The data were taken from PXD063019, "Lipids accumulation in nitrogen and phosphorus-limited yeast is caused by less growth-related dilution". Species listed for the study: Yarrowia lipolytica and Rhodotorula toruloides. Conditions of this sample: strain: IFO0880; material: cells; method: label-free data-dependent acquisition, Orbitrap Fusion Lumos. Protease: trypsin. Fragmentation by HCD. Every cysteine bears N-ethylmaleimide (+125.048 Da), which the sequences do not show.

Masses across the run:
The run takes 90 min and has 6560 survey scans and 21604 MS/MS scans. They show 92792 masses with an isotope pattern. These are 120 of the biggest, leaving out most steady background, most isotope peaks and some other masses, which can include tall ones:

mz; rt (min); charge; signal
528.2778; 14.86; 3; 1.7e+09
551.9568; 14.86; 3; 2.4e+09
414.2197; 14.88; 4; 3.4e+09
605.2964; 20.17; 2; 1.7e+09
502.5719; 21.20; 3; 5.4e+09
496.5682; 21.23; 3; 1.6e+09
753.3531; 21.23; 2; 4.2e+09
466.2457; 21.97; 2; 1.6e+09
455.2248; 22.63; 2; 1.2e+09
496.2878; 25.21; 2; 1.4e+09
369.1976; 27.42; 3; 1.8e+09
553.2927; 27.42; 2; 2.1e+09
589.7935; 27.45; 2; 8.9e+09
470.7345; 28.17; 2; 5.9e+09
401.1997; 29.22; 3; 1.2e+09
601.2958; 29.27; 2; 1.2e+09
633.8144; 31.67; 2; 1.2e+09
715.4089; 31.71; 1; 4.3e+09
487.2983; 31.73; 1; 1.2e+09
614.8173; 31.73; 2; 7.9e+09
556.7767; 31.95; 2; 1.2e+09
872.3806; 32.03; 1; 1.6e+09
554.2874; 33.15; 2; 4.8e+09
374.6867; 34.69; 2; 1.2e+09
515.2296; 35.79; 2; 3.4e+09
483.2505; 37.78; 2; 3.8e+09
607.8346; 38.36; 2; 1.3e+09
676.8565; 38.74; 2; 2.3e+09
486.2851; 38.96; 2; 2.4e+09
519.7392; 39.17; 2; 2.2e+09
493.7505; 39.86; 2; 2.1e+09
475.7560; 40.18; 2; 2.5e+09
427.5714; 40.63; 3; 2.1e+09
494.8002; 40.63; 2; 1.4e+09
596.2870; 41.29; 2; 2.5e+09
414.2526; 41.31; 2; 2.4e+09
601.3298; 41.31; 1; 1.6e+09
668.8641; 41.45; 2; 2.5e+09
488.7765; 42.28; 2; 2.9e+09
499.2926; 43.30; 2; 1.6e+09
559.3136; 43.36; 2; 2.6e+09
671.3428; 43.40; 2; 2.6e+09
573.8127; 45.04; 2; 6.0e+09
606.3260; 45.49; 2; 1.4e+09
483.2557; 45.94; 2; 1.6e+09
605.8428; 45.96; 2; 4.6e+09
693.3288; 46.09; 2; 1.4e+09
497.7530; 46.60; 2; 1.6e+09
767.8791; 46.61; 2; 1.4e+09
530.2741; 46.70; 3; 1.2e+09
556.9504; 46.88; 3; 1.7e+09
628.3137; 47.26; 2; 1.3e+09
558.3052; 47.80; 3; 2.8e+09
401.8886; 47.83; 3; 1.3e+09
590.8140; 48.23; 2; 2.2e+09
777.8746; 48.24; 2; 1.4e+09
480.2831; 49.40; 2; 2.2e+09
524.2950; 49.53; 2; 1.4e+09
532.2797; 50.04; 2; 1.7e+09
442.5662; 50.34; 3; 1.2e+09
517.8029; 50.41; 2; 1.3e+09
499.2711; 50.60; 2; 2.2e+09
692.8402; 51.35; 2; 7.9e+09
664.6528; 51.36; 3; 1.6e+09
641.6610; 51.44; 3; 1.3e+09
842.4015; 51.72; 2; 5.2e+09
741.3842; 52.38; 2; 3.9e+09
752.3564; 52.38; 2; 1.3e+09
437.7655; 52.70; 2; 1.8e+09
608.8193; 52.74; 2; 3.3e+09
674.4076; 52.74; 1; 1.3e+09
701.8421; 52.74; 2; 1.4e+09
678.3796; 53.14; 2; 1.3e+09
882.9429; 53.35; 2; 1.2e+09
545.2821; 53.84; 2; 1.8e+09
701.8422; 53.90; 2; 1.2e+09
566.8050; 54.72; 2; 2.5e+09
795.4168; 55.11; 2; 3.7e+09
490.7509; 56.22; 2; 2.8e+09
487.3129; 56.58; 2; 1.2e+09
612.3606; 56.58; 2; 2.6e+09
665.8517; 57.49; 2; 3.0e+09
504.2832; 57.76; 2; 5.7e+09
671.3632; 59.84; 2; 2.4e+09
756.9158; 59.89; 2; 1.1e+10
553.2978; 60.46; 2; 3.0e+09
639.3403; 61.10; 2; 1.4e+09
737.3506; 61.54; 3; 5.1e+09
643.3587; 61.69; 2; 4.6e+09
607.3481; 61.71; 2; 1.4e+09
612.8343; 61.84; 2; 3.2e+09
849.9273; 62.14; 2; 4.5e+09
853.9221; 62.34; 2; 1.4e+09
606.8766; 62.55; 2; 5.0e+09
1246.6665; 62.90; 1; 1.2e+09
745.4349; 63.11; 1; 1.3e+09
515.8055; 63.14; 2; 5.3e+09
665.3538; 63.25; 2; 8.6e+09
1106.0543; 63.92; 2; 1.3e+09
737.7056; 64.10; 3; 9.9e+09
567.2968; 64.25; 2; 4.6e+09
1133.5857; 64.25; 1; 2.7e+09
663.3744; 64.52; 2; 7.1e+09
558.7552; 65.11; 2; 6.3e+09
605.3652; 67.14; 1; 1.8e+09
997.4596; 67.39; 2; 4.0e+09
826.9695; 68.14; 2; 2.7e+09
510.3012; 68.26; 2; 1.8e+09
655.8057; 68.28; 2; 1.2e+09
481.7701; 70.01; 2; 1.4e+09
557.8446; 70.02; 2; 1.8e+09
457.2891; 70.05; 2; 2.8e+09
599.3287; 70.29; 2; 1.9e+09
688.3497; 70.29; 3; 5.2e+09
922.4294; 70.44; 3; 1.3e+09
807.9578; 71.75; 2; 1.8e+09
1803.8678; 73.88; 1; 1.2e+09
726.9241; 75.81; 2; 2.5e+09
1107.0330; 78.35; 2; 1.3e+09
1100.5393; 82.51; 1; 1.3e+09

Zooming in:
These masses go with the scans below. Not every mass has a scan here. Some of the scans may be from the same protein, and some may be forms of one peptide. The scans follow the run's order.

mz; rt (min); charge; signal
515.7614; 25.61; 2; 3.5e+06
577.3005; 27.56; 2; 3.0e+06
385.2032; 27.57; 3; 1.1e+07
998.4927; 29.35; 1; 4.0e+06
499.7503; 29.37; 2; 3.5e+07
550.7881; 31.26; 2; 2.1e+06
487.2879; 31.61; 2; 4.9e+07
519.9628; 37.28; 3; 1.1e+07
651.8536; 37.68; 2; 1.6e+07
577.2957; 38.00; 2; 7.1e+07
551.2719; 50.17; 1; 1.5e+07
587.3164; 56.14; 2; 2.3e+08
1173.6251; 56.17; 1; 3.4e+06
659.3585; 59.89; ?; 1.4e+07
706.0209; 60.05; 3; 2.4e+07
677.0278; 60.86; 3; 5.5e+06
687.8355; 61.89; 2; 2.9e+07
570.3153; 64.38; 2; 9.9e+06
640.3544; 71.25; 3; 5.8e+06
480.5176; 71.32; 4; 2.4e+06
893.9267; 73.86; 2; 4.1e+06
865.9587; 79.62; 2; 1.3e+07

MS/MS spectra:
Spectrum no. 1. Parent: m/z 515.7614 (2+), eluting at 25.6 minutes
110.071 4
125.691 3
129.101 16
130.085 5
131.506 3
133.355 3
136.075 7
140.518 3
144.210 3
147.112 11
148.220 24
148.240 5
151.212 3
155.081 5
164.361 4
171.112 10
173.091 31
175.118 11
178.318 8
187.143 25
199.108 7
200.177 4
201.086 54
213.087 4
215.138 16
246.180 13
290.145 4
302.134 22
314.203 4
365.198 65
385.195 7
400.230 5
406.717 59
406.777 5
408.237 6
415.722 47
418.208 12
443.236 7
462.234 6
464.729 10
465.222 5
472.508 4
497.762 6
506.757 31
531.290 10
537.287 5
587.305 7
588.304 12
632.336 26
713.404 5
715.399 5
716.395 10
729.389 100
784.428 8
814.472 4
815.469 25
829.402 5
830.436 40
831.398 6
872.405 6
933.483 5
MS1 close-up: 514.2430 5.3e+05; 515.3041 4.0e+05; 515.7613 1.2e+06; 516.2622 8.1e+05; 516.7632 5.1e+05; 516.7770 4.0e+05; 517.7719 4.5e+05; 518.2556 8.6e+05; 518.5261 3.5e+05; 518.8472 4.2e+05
Matched peaks:
y1: 175.118
y2: 290.145
y3: 418.208
y4: 531.290
y5: 632.336
y6: 729.389
y6²⁺: 365.198
y7: 830.436
y7²⁺: 415.722
b2: 201.086
b3: 302.134
y7-H2O²⁺: 406.717
a2: 173.091
precursor-H2O²⁺: 506.757
int(TP-CO): 171.112
int(TL-CO): 187.143
int(TP): 199.108
int(TL): 215.138
What it could be:
* AETPTLQDR	confident, 99%
From: BY PROTMAP: gi|472587806|gb|EMS25302.1| Sit4-associated protein [Rhodosporidium toruloides NP11] gi|647398866|emb|CDR43112.1| RHTO0S07e08438g1_1 [Rhodosporidium toruloides] (FGENESH: predicted gene_7.282, A0A0K3CLF2)

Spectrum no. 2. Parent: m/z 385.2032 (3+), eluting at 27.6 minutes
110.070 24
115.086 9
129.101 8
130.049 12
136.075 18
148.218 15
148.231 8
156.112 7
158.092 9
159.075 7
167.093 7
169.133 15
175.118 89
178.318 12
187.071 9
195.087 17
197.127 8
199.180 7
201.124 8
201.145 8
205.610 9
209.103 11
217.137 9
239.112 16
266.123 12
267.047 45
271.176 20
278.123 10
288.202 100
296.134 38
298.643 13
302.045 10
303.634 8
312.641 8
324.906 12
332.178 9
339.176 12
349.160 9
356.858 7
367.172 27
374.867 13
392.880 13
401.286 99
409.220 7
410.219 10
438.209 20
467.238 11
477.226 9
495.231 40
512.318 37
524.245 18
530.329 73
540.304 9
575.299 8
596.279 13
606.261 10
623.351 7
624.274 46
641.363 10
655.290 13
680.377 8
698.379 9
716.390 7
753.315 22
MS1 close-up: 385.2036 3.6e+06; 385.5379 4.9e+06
Matched peaks:
y1: 175.118
y2: 288.202
y3: 401.286
y3²⁺: 201.145
y4: 530.329
y6: 716.390
b2: 159.075
b3: 296.134
b4: 367.172
b5: 438.209
b6: 495.231
b7: 624.274
b7²⁺: 312.641
b8: 753.315
y1-NH3: 158.092
y2-NH3: 271.176
y4-H2O: 512.318
y5-H2O: 641.363
y6-H2O: 698.379
b3-H2O: 278.123
b4-H2O: 349.160
b6-H2O²⁺: 239.112
b7-H2O: 606.261
b7-H2O²⁺: 303.634
a4: 339.176
a6: 467.238
a7: 596.279
int(GH-CO): 167.093
int(GE): 187.071
int(GH): 195.087
int(HA): 209.103
int(GHA): 266.123
immonium H: 110.070
What it could be:
* TGHAAGEELLR	confident, 99%
From: BY PROTMAP: gi|472587806|gb|EMS25302.1| Sit4-associated protein [Rhodosporidium toruloides NP11] gi|647398866|emb|CDR43112.1| RHTO0S07e08438g1_1 [Rhodosporidium toruloides] (FGENESH: predicted gene_7.282, A0A0K3CLF2)

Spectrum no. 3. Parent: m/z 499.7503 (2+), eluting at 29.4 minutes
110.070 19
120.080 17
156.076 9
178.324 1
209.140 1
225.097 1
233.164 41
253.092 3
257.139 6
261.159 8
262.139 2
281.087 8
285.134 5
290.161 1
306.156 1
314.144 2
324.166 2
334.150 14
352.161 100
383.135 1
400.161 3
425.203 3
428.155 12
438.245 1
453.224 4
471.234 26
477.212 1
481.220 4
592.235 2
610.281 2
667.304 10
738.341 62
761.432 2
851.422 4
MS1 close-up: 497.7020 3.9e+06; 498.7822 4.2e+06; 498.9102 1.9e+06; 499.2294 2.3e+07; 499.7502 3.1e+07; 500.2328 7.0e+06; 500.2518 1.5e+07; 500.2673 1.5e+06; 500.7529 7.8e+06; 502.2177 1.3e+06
Matched peaks:
y2: 262.139
y3: 425.203
y5: 610.281
y6: 667.304
y7: 738.341
y8: 851.422
b2: 261.159
a2: 233.164
int(AGGQ): 314.144
immonium F: 120.080
What it could be:
* FIAGGQYDK	confident, 99%
From: U4/U6 snRNP-specific spliceosomal protein (AAT19DRAFT_11524, A0A2S9ZX13)

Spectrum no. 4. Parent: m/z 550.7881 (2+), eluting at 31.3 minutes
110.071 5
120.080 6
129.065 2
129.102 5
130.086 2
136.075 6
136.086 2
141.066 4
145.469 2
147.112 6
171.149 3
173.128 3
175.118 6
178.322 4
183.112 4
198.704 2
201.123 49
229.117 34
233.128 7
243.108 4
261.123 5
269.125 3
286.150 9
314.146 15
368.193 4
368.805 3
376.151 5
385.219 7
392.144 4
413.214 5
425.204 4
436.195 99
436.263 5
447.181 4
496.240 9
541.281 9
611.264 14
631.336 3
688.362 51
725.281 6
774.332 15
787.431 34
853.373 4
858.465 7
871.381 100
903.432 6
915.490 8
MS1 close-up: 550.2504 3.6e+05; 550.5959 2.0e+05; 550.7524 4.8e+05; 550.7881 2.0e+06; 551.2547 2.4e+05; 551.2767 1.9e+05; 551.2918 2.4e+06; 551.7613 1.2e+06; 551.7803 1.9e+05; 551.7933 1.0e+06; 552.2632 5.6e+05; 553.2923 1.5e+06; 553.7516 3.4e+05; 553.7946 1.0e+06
Matched peaks:
y1: 175.118
y5: 631.336
y6: 688.362
y7: 787.431
y8: 858.465
y9: 915.490
b4: 243.108
b5: 314.146
b6: 413.214
y7-H2O²⁺: 385.219
a5: 286.150
What it could be:
* GGAGAVGEEVVR	fairly confident, 95%
From: BY PROTMAP: gi|342319798|gb|EGU11744.1| putative Phosphoribosylglycinamide formyltransferase [Rhodotorula glutinis ATCC 204091] (FGENESH: predicted gene_4.78, A0A0K3CGY1)

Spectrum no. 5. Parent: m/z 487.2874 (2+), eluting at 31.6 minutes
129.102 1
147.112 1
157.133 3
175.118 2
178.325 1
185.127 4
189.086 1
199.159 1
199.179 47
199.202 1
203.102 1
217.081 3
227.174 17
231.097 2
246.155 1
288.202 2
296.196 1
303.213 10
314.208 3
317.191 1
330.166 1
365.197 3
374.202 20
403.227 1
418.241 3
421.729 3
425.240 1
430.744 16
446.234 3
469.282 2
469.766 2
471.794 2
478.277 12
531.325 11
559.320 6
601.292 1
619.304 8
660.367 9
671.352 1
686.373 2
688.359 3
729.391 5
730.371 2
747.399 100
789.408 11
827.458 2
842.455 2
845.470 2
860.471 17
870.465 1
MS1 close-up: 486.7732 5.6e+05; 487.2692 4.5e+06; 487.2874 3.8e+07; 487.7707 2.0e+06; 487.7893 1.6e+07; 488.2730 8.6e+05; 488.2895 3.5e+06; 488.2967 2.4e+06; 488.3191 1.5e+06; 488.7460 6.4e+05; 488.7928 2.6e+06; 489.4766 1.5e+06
Matched peaks:
y1: 147.112
y2: 303.213
y3: 418.241
y4: 531.325
y5: 660.367
y6: 747.399
y6²⁺: 374.202
y7: 860.471
y7²⁺: 430.744
b2: 227.174
b3: 314.208
b6: 671.352
b7: 827.458
y1-H2O: 129.102
y6-H2O: 729.391
y6-NH3: 730.371
y6-H2O²⁺: 365.197
b3-H2O: 296.196
b4-H2O: 425.240
a2: 199.179
precursor-H2O²⁺: 478.277
int(SE-CO): 189.086
int(SE): 217.081
int(LSE): 330.166
What it could be:
* LLSELDRK	confident, 99%
From: U4/U6 snRNP-specific spliceosomal protein (AAT19DRAFT_11524, A0A2S9ZX13)
Likely co-fragmented peptide: IATEIEAAR [z=2] - y1 175.118, b2 185.127, y2 246.155, y3 317.191, y4 446.234, y5 559.320, y6 688.359, y7 789.408

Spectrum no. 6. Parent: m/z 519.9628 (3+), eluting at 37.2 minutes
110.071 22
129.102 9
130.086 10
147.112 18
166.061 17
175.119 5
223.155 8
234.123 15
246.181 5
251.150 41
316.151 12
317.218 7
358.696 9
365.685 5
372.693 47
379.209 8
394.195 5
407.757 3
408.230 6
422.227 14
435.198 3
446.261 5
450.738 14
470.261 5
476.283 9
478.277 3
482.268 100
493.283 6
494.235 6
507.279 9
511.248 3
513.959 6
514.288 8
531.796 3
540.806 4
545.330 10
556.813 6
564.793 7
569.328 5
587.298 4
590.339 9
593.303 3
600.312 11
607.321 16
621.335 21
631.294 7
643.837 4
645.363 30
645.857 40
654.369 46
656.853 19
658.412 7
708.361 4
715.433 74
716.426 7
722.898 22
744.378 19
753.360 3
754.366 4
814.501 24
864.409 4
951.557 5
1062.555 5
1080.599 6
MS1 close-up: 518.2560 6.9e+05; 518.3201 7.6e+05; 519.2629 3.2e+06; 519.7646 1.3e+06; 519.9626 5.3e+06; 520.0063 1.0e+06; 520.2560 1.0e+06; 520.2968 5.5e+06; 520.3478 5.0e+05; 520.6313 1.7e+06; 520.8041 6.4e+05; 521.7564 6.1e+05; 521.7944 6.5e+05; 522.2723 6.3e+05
Matched peaks:
y1: 147.112
y2: 246.181
y3: 317.218
y4: 446.261
y5: 545.330
y6: 658.412
y7: 715.433
y8: 814.501
y8²⁺: 407.757
y9: 951.557
y9²⁺: 476.283
y10: 1080.599
y10²⁺: 540.806
y11²⁺: 590.339
y12²⁺: 654.369
y13²⁺: 722.898
y13³⁺: 482.268
b2: 251.150
b3: 379.209
b4: 478.277
b5: 607.321
b6: 744.378
b6²⁺: 372.693
b7²⁺: 422.227
b8²⁺: 450.738
b9²⁺: 507.279
b10²⁺: 556.813
b11²⁺: 621.335
b12²⁺: 656.853
y1-H2O: 129.102
y1-NH3: 130.086
y10-H2O²⁺: 531.796
y12-H2O²⁺: 645.363
y12-NH3²⁺: 645.857
a2: 223.155
precursor-H2O³⁺: 513.959
precursor-NH3³⁺: 514.288
int(HQVE): 494.235
immonium H: 110.071
What it could be:
* IHQVEHVGIVEAVK	confident, 99%
From: BY PROTMAP: gi|342319798|gb|EGU11744.1| putative Phosphoribosylglycinamide formyltransferase [Rhodotorula glutinis ATCC 204091] (FGENESH: predicted gene_4.78, A0A0K3CGY1)

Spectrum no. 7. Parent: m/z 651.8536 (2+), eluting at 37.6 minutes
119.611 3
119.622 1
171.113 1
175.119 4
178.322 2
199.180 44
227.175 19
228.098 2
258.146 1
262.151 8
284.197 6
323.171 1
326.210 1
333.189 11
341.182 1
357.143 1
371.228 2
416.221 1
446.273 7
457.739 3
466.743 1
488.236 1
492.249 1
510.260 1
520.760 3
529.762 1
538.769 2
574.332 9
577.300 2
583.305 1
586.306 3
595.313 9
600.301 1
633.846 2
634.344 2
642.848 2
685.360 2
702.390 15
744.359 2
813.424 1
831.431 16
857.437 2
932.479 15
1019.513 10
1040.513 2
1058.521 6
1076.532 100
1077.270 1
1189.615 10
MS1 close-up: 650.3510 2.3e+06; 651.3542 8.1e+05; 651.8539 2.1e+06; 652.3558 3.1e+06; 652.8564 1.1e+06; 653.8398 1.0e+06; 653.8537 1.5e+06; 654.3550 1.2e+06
Matched peaks:
y1: 175.119
y2: 262.151
y3: 333.189
y4: 446.273
y5: 574.332
y6: 702.390
y7: 831.431
y7²⁺: 416.221
y8: 932.479
y8²⁺: 466.743
y9: 1019.513
y9²⁺: 510.260
y10: 1076.532
y10²⁺: 538.769
y11: 1189.615
y11²⁺: 595.313
b2: 227.175
b3: 284.197
b4: 371.228
b8: 857.437
y6-NH3: 685.360
y7-H2O: 813.424
y8-H2O²⁺: 457.739
y10-H2O: 1058.521
y10-H2O²⁺: 529.762
y11-H2O²⁺: 586.306
b6-H2O: 583.305
a2: 199.180
precursor-H2O²⁺: 642.848
int(LG): 171.113
int(LGS): 258.146
What it could be:
* ILGSTEQQLASR	confident, 99%
From: BY PROTMAP: gi|472587806|gb|EMS25302.1| Sit4-associated protein [Rhodosporidium toruloides NP11] gi|647398866|emb|CDR43112.1| RHTO0S07e08438g1_1 [Rhodosporidium toruloides] (FGENESH: predicted gene_7.282, A0A0K3CLF2)

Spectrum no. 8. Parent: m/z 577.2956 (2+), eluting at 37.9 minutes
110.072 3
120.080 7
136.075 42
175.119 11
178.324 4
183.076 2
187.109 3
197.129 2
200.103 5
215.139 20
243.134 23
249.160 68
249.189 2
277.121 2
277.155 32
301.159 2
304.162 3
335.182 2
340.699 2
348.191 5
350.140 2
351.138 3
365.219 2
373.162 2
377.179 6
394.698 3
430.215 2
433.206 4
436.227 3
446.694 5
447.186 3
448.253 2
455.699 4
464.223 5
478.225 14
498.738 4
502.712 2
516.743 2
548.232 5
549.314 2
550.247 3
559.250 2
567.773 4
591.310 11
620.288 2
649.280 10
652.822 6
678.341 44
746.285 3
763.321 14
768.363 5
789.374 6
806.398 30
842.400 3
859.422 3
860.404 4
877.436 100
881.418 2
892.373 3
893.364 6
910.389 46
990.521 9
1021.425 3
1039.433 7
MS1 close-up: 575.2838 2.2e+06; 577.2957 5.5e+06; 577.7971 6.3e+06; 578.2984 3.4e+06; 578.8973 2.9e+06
Matched peaks:
y1: 175.119
y3: 377.179
y4: 478.225
y5: 591.310
y6: 678.341
y7: 806.398
y8: 877.436
y9: 990.521
b2: 277.155
b3: 348.191
y7-NH3: 789.374
y7-H2O²⁺: 394.698
y8-H2O: 859.422
y8-NH3: 860.404
y8-H2O²⁺: 430.215
a2: 249.160
int(LT-H2O): 197.129
int(AQ): 200.103
int(LT): 215.139
immonium Y: 136.075
What it could be:
* YLAQSLTSDR	confident, 99%
From: BY PROTMAP: gi|472587806|gb|EMS25302.1| Sit4-associated protein [Rhodosporidium toruloides NP11] gi|647398866|emb|CDR43112.1| RHTO0S07e08438g1_1 [Rhodosporidium toruloides] (FGENESH: predicted gene_7.282, A0A0K3CLF2)

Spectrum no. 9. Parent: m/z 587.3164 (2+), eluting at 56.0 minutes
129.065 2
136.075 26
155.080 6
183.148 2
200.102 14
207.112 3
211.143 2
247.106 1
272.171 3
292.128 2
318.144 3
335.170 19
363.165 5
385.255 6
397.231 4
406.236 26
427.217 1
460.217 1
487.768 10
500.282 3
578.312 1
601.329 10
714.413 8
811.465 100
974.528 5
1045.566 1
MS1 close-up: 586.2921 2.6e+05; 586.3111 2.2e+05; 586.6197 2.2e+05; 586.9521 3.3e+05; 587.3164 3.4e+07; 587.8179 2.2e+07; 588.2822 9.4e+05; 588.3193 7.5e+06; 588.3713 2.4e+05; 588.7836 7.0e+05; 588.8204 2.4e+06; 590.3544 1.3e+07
Matched peaks:
y2: 272.171
y3: 385.255
y4: 500.282
y5: 601.329
y6: 714.413
y7: 811.465
y7²⁺: 406.236
y8: 974.528
y8²⁺: 487.768
y9: 1045.566
b2: 129.065
b3: 200.102
b4: 363.165
b5: 460.217
y7-H2O²⁺: 397.231
a4: 335.170
precursor-H2O²⁺: 578.312
int(PL-CO): 183.148
int(PL): 211.143
int(GAY): 292.128
int(PLTD): 427.217
immonium Y: 136.075
What it could be:
* AGAYPLTDLPR	confident, 99%
From: U4/U6 snRNP-specific spliceosomal protein (AAT19DRAFT_11524, A0A2S9ZX13)

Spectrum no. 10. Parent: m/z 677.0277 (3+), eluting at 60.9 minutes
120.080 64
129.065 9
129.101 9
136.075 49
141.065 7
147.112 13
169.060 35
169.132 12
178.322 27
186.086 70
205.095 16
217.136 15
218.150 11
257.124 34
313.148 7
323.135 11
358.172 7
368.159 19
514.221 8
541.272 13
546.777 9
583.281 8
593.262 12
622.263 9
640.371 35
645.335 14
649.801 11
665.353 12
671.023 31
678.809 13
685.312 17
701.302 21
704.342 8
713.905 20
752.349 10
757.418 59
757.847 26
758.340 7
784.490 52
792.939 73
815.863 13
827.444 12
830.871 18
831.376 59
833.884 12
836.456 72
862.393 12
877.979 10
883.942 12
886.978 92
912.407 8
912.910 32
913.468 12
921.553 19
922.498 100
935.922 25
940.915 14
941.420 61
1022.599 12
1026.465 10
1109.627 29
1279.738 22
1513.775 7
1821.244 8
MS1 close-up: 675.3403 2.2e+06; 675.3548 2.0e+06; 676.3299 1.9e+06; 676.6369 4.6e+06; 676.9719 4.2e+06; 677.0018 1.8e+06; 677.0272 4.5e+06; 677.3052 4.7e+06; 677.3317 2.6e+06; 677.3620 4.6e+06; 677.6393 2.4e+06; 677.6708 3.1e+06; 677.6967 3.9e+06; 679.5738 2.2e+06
Matched peaks:
y1: 147.112
y2: 218.150
y8: 784.490
y9: 921.553
y10: 1022.599
y11: 1109.627
y13: 1279.738
y13²⁺: 640.371
y14²⁺: 713.905
y15²⁺: 757.418
y16²⁺: 792.939
y17²⁺: 836.456
y18²⁺: 886.978
y19²⁺: 922.498
b2: 186.086
b3: 257.124
b4: 358.172
y1-H2O: 129.101
y17-H2O²⁺: 827.444
y18-H2O²⁺: 877.979
b2-NH3: 169.060
precursor-H2O³⁺: 671.023
int(FG): 205.095
immonium F: 120.080
What it could be:
* GQATSASFGLSTHPALATLAK	confident, 99%
From: BY PROTMAP: gi|342319798|gb|EGU11744.1| putative Phosphoribosylglycinamide formyltransferase [Rhodotorula glutinis ATCC 204091] (FGENESH: predicted gene_4.78, A0A0K3CGY1)

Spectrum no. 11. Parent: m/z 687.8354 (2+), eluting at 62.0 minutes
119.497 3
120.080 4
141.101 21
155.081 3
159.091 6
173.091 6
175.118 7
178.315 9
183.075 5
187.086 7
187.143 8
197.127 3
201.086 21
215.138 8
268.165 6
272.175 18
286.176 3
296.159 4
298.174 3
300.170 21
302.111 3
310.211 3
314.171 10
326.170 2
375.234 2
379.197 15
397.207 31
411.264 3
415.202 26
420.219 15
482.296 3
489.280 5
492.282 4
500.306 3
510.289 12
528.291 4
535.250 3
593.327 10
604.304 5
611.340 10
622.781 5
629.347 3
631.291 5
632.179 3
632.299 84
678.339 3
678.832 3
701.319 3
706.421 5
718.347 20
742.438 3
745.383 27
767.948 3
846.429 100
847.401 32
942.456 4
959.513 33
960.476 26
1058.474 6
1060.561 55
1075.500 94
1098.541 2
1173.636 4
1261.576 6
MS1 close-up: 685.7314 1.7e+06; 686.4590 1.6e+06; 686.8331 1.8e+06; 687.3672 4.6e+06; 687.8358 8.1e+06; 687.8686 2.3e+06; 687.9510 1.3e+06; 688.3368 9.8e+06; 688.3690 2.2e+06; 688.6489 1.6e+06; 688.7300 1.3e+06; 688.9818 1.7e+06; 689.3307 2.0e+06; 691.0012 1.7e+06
Matched peaks:
y1: 175.118
y3: 375.234
y4: 489.280
y5: 604.304
y6: 718.347
y7: 847.401
y8: 960.476
y9: 1075.500
y10: 1261.576
y10²⁺: 631.291
b2: 300.170
b3: 415.202
b4: 528.291
y6-NH3: 701.319
y8-H2O: 942.456
y9-NH3: 1058.474
y10-NH3²⁺: 622.781
a2: 272.175
precursor-H2O²⁺: 678.832
immonium W: 159.091
What it could be:
* LWDLENDNSLR	confident, 99%
From: U4/U6 snRNP-specific spliceosomal protein (AAT19DRAFT_11524, A0A2S9ZX13)
Likely co-fragmented peptide: EAITITLPDGSTR [z=2] - b2 201.086, b3 314.171, y4 420.219, b6 629.347, y6 632.299, b7 742.438, y7 745.383, y8 846.429, y9 959.513, y10 1060.561

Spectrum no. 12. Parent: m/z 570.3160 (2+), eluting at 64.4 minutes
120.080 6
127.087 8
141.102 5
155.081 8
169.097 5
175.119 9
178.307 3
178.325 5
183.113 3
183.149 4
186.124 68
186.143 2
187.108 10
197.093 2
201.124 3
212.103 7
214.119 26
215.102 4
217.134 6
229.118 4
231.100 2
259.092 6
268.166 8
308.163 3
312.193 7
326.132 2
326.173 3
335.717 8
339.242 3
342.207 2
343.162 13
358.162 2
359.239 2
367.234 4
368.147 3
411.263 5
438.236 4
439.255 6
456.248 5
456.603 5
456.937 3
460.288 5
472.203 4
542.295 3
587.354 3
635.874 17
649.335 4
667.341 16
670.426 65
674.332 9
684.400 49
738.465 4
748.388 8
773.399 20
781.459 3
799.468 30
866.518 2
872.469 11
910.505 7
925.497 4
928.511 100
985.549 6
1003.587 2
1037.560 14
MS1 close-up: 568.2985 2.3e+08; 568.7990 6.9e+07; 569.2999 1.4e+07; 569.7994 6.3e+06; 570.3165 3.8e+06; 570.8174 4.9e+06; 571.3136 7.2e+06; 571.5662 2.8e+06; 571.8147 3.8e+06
Matched peaks:
y1: 175.119
y3: 359.239
y5: 674.332
y6: 773.399
y7: 872.469
y8: 985.549
b2: 155.081
b3: 268.166
b4: 367.234
a2: 127.087
a4: 339.242
What it could be:
* GPLVVCSAIR	fairly confident, 85%
From: 2,5-diamino-6-ribosylamino-4(3H)-pyrimidinone 5'-phosphate reductase (FGENESH: predicted gene_9.493, A0A0K3CQ42)

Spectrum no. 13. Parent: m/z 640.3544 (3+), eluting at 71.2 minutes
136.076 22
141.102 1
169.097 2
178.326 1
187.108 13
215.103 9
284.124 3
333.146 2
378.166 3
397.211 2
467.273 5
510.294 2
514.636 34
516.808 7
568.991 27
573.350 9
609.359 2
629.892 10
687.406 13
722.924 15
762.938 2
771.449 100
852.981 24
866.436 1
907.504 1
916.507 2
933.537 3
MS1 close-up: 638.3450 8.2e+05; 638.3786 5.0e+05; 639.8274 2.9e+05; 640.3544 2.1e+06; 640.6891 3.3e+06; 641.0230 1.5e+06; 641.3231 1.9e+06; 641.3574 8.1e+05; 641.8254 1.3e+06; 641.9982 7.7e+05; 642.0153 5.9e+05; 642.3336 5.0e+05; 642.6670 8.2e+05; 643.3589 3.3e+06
Matched peaks:
y8: 933.537
y8²⁺: 467.273
y9²⁺: 516.808
y10²⁺: 573.350
y11²⁺: 629.892
y12²⁺: 687.406
y13²⁺: 722.924
y14²⁺: 771.449
y14³⁺: 514.636
y15²⁺: 852.981
y15³⁺: 568.991
b2: 215.103
b3: 378.166
y8-NH3: 916.507
y14-NH3²⁺: 762.938
a2: 187.108
int(PA-CO): 141.102
int(PA): 169.097
int(PAD): 284.124
int(PADL): 397.211
int(PADLL): 510.294
int(PADLLV): 609.359
immonium Y: 136.076
What it could be:
* DVYPADLLVPISHARPR	confident, 99%
From: 2,5-diamino-6-ribosylamino-4(3H)-pyrimidinone 5'-phosphate reductase (FGENESH: predicted gene_9.493, A0A0K3CQ42)

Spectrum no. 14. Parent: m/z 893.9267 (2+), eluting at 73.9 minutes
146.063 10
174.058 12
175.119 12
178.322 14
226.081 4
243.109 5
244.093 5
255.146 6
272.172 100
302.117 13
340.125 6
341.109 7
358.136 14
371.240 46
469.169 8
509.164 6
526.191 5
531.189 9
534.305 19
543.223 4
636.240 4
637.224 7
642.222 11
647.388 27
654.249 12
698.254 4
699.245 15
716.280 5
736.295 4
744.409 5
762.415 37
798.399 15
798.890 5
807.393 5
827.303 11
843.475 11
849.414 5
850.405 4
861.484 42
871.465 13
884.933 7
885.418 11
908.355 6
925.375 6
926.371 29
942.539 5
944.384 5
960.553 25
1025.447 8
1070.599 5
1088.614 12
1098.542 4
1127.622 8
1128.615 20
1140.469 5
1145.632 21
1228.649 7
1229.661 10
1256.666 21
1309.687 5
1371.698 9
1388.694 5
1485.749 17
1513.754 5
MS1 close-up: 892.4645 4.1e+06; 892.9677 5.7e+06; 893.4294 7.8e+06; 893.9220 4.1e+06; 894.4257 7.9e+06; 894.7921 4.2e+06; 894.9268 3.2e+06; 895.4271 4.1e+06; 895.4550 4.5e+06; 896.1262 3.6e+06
Matched peaks: no ion series assigned
What it could be: no confident match

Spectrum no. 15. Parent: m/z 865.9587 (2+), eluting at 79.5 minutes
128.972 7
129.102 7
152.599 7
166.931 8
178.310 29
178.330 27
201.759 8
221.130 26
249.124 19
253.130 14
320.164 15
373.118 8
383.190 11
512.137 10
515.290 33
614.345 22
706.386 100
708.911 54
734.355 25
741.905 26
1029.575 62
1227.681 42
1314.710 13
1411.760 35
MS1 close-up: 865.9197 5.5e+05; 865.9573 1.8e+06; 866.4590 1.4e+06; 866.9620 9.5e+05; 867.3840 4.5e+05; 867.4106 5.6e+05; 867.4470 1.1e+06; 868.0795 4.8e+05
Matched peaks:
y9: 1029.575
y9²⁺: 515.290
y11: 1227.681
y11²⁺: 614.345
y12: 1314.710
y13: 1411.760
y13²⁺: 706.386
y14²⁺: 741.905
b2: 249.124
b3: 320.164
a2: 221.130
What it could be:
* TFAPSPTPAESFPLLR	fairly confident, 90%
From: BY PROTMAP: gi|342319798|gb|EGU11744.1| putative Phosphoribosylglycinamide formyltransferase [Rhodotorula glutinis ATCC 204091] (FGENESH: predicted gene_4.78, A0A0K3CGY1)

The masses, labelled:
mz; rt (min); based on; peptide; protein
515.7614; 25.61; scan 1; AETPTLQDR; BY PROTMAP: gi|472587806|gb|EMS25302.1| Sit4-associated protein [Rhodosporidium toruloides NP11] gi|647398866|emb|CDR43112.1| RHTO0S07e08438g1_1 [Rhodosporidium toruloides] (A0A0K3CLF2)
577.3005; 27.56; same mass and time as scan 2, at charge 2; TGHAAGEELLR; BY PROTMAP: gi|472587806|gb|EMS25302.1| Sit4-associated protein [Rhodosporidium toruloides NP11] gi|647398866|emb|CDR43112.1| RHTO0S07e08438g1_1 [Rhodosporidium toruloides] (A0A0K3CLF2)
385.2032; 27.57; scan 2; TGHAAGEELLR; BY PROTMAP: gi|472587806|gb|EMS25302.1| Sit4-associated protein [Rhodosporidium toruloides NP11] gi|647398866|emb|CDR43112.1| RHTO0S07e08438g1_1 [Rhodosporidium toruloides] (A0A0K3CLF2)
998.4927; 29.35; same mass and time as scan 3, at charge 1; FIAGGQYDK; U4/U6 snRNP-specific spliceosomal protein (A0A2S9ZX13)
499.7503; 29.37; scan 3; FIAGGQYDK; U4/U6 snRNP-specific spliceosomal protein (A0A2S9ZX13)
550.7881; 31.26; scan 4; GGAGAVGEEVVR; BY PROTMAP: gi|342319798|gb|EGU11744.1| putative Phosphoribosylglycinamide formyltransferase [Rhodotorula glutinis ATCC 204091] (A0A0K3CGY1)
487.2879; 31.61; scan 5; LLSELDRK; U4/U6 snRNP-specific spliceosomal protein (A0A2S9ZX13)
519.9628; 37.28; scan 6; IHQVEHVGIVEAVK; BY PROTMAP: gi|342319798|gb|EGU11744.1| putative Phosphoribosylglycinamide formyltransferase [Rhodotorula glutinis ATCC 204091] (A0A0K3CGY1)
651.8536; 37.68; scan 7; ILGSTEQQLASR; BY PROTMAP: gi|472587806|gb|EMS25302.1| Sit4-associated protein [Rhodosporidium toruloides NP11] gi|647398866|emb|CDR43112.1| RHTO0S07e08438g1_1 [Rhodosporidium toruloides] (A0A0K3CLF2)
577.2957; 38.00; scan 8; YLAQSLTSDR; BY PROTMAP: gi|472587806|gb|EMS25302.1| Sit4-associated protein [Rhodosporidium toruloides NP11] gi|647398866|emb|CDR43112.1| RHTO0S07e08438g1_1 [Rhodosporidium toruloides] (A0A0K3CLF2)
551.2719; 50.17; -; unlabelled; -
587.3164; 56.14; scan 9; AGAYPLTDLPR; U4/U6 snRNP-specific spliceosomal protein (A0A2S9ZX13)
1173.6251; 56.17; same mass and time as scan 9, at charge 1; AGAYPLTDLPR; U4/U6 snRNP-specific spliceosomal protein (A0A2S9ZX13)
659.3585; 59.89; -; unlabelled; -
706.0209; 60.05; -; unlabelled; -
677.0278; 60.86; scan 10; GQATSASFGLSTHPALATLAK; BY PROTMAP: gi|342319798|gb|EGU11744.1| putative Phosphoribosylglycinamide formyltransferase [Rhodotorula glutinis ATCC 204091] (A0A0K3CGY1)
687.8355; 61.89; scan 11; LWDLENDNSLR; U4/U6 snRNP-specific spliceosomal protein (A0A2S9ZX13)
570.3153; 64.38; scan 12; GPLVVCSAIR; 2,5-diamino-6-ribosylamino-4(3H)-pyrimidinone 5'-phosphate reductase (A0A0K3CQ42)
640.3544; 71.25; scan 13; DVYPADLLVPISHARPR; 2,5-diamino-6-ribosylamino-4(3H)-pyrimidinone 5'-phosphate reductase (A0A0K3CQ42)
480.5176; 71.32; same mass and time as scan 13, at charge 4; DVYPADLLVPISHARPR; 2,5-diamino-6-ribosylamino-4(3H)-pyrimidinone 5'-phosphate reductase (A0A0K3CQ42)
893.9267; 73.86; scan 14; unlabelled; -
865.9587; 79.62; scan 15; TFAPSPTPAESFPLLR; BY PROTMAP: gi|342319798|gb|EGU11744.1| putative Phosphoribosylglycinamide formyltransferase [Rhodotorula glutinis ATCC 204091] (A0A0K3CGY1)

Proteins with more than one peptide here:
- Scans 1, 2, 7 and 8: 4 peptides of BY PROTMAP: gi|472587806|gb|EMS25302.1| Sit4-associated protein [Rhodosporidium toruloides NP11] gi|647398866|emb|CDR43112.1| RHTO0S07e08438g1_1 [Rhodosporidium toruloides] (FGENESH: predicted gene_7.282, A0A0K3CLF2). These scans cover residues 229-240, 325-335, 714-722 and 979-988 of its 1282 residues.
- Scans 3, 5, 9 and 11: 4 peptides of U4/U6 snRNP-specific spliceosomal protein (AAT19DRAFT_11524, A0A2S9ZX13). These scans cover residues 30-37, 255-265, 412-422 and 511-519 of its 532 residues.
- Scans 4, 6, 10 and 15: 4 peptides of BY PROTMAP: gi|342319798|gb|EGU11744.1| putative Phosphoribosylglycinamide formyltransferase [Rhodotorula glutinis ATCC 204091] (FGENESH: predicted gene_4.78, A0A0K3CGY1). These scans cover residues 87-102, 310-323, 434-445 and 897-917 of its 1001 residues.
- Scans 12 and 13: 2 peptides of 2,5-diamino-6-ribosylamino-4(3H)-pyrimidinone 5'-phosphate reductase (FGENESH: predicted gene_9.493, A0A0K3CQ42). These scans cover residues 19-35 and 140-149 of its 265 residues.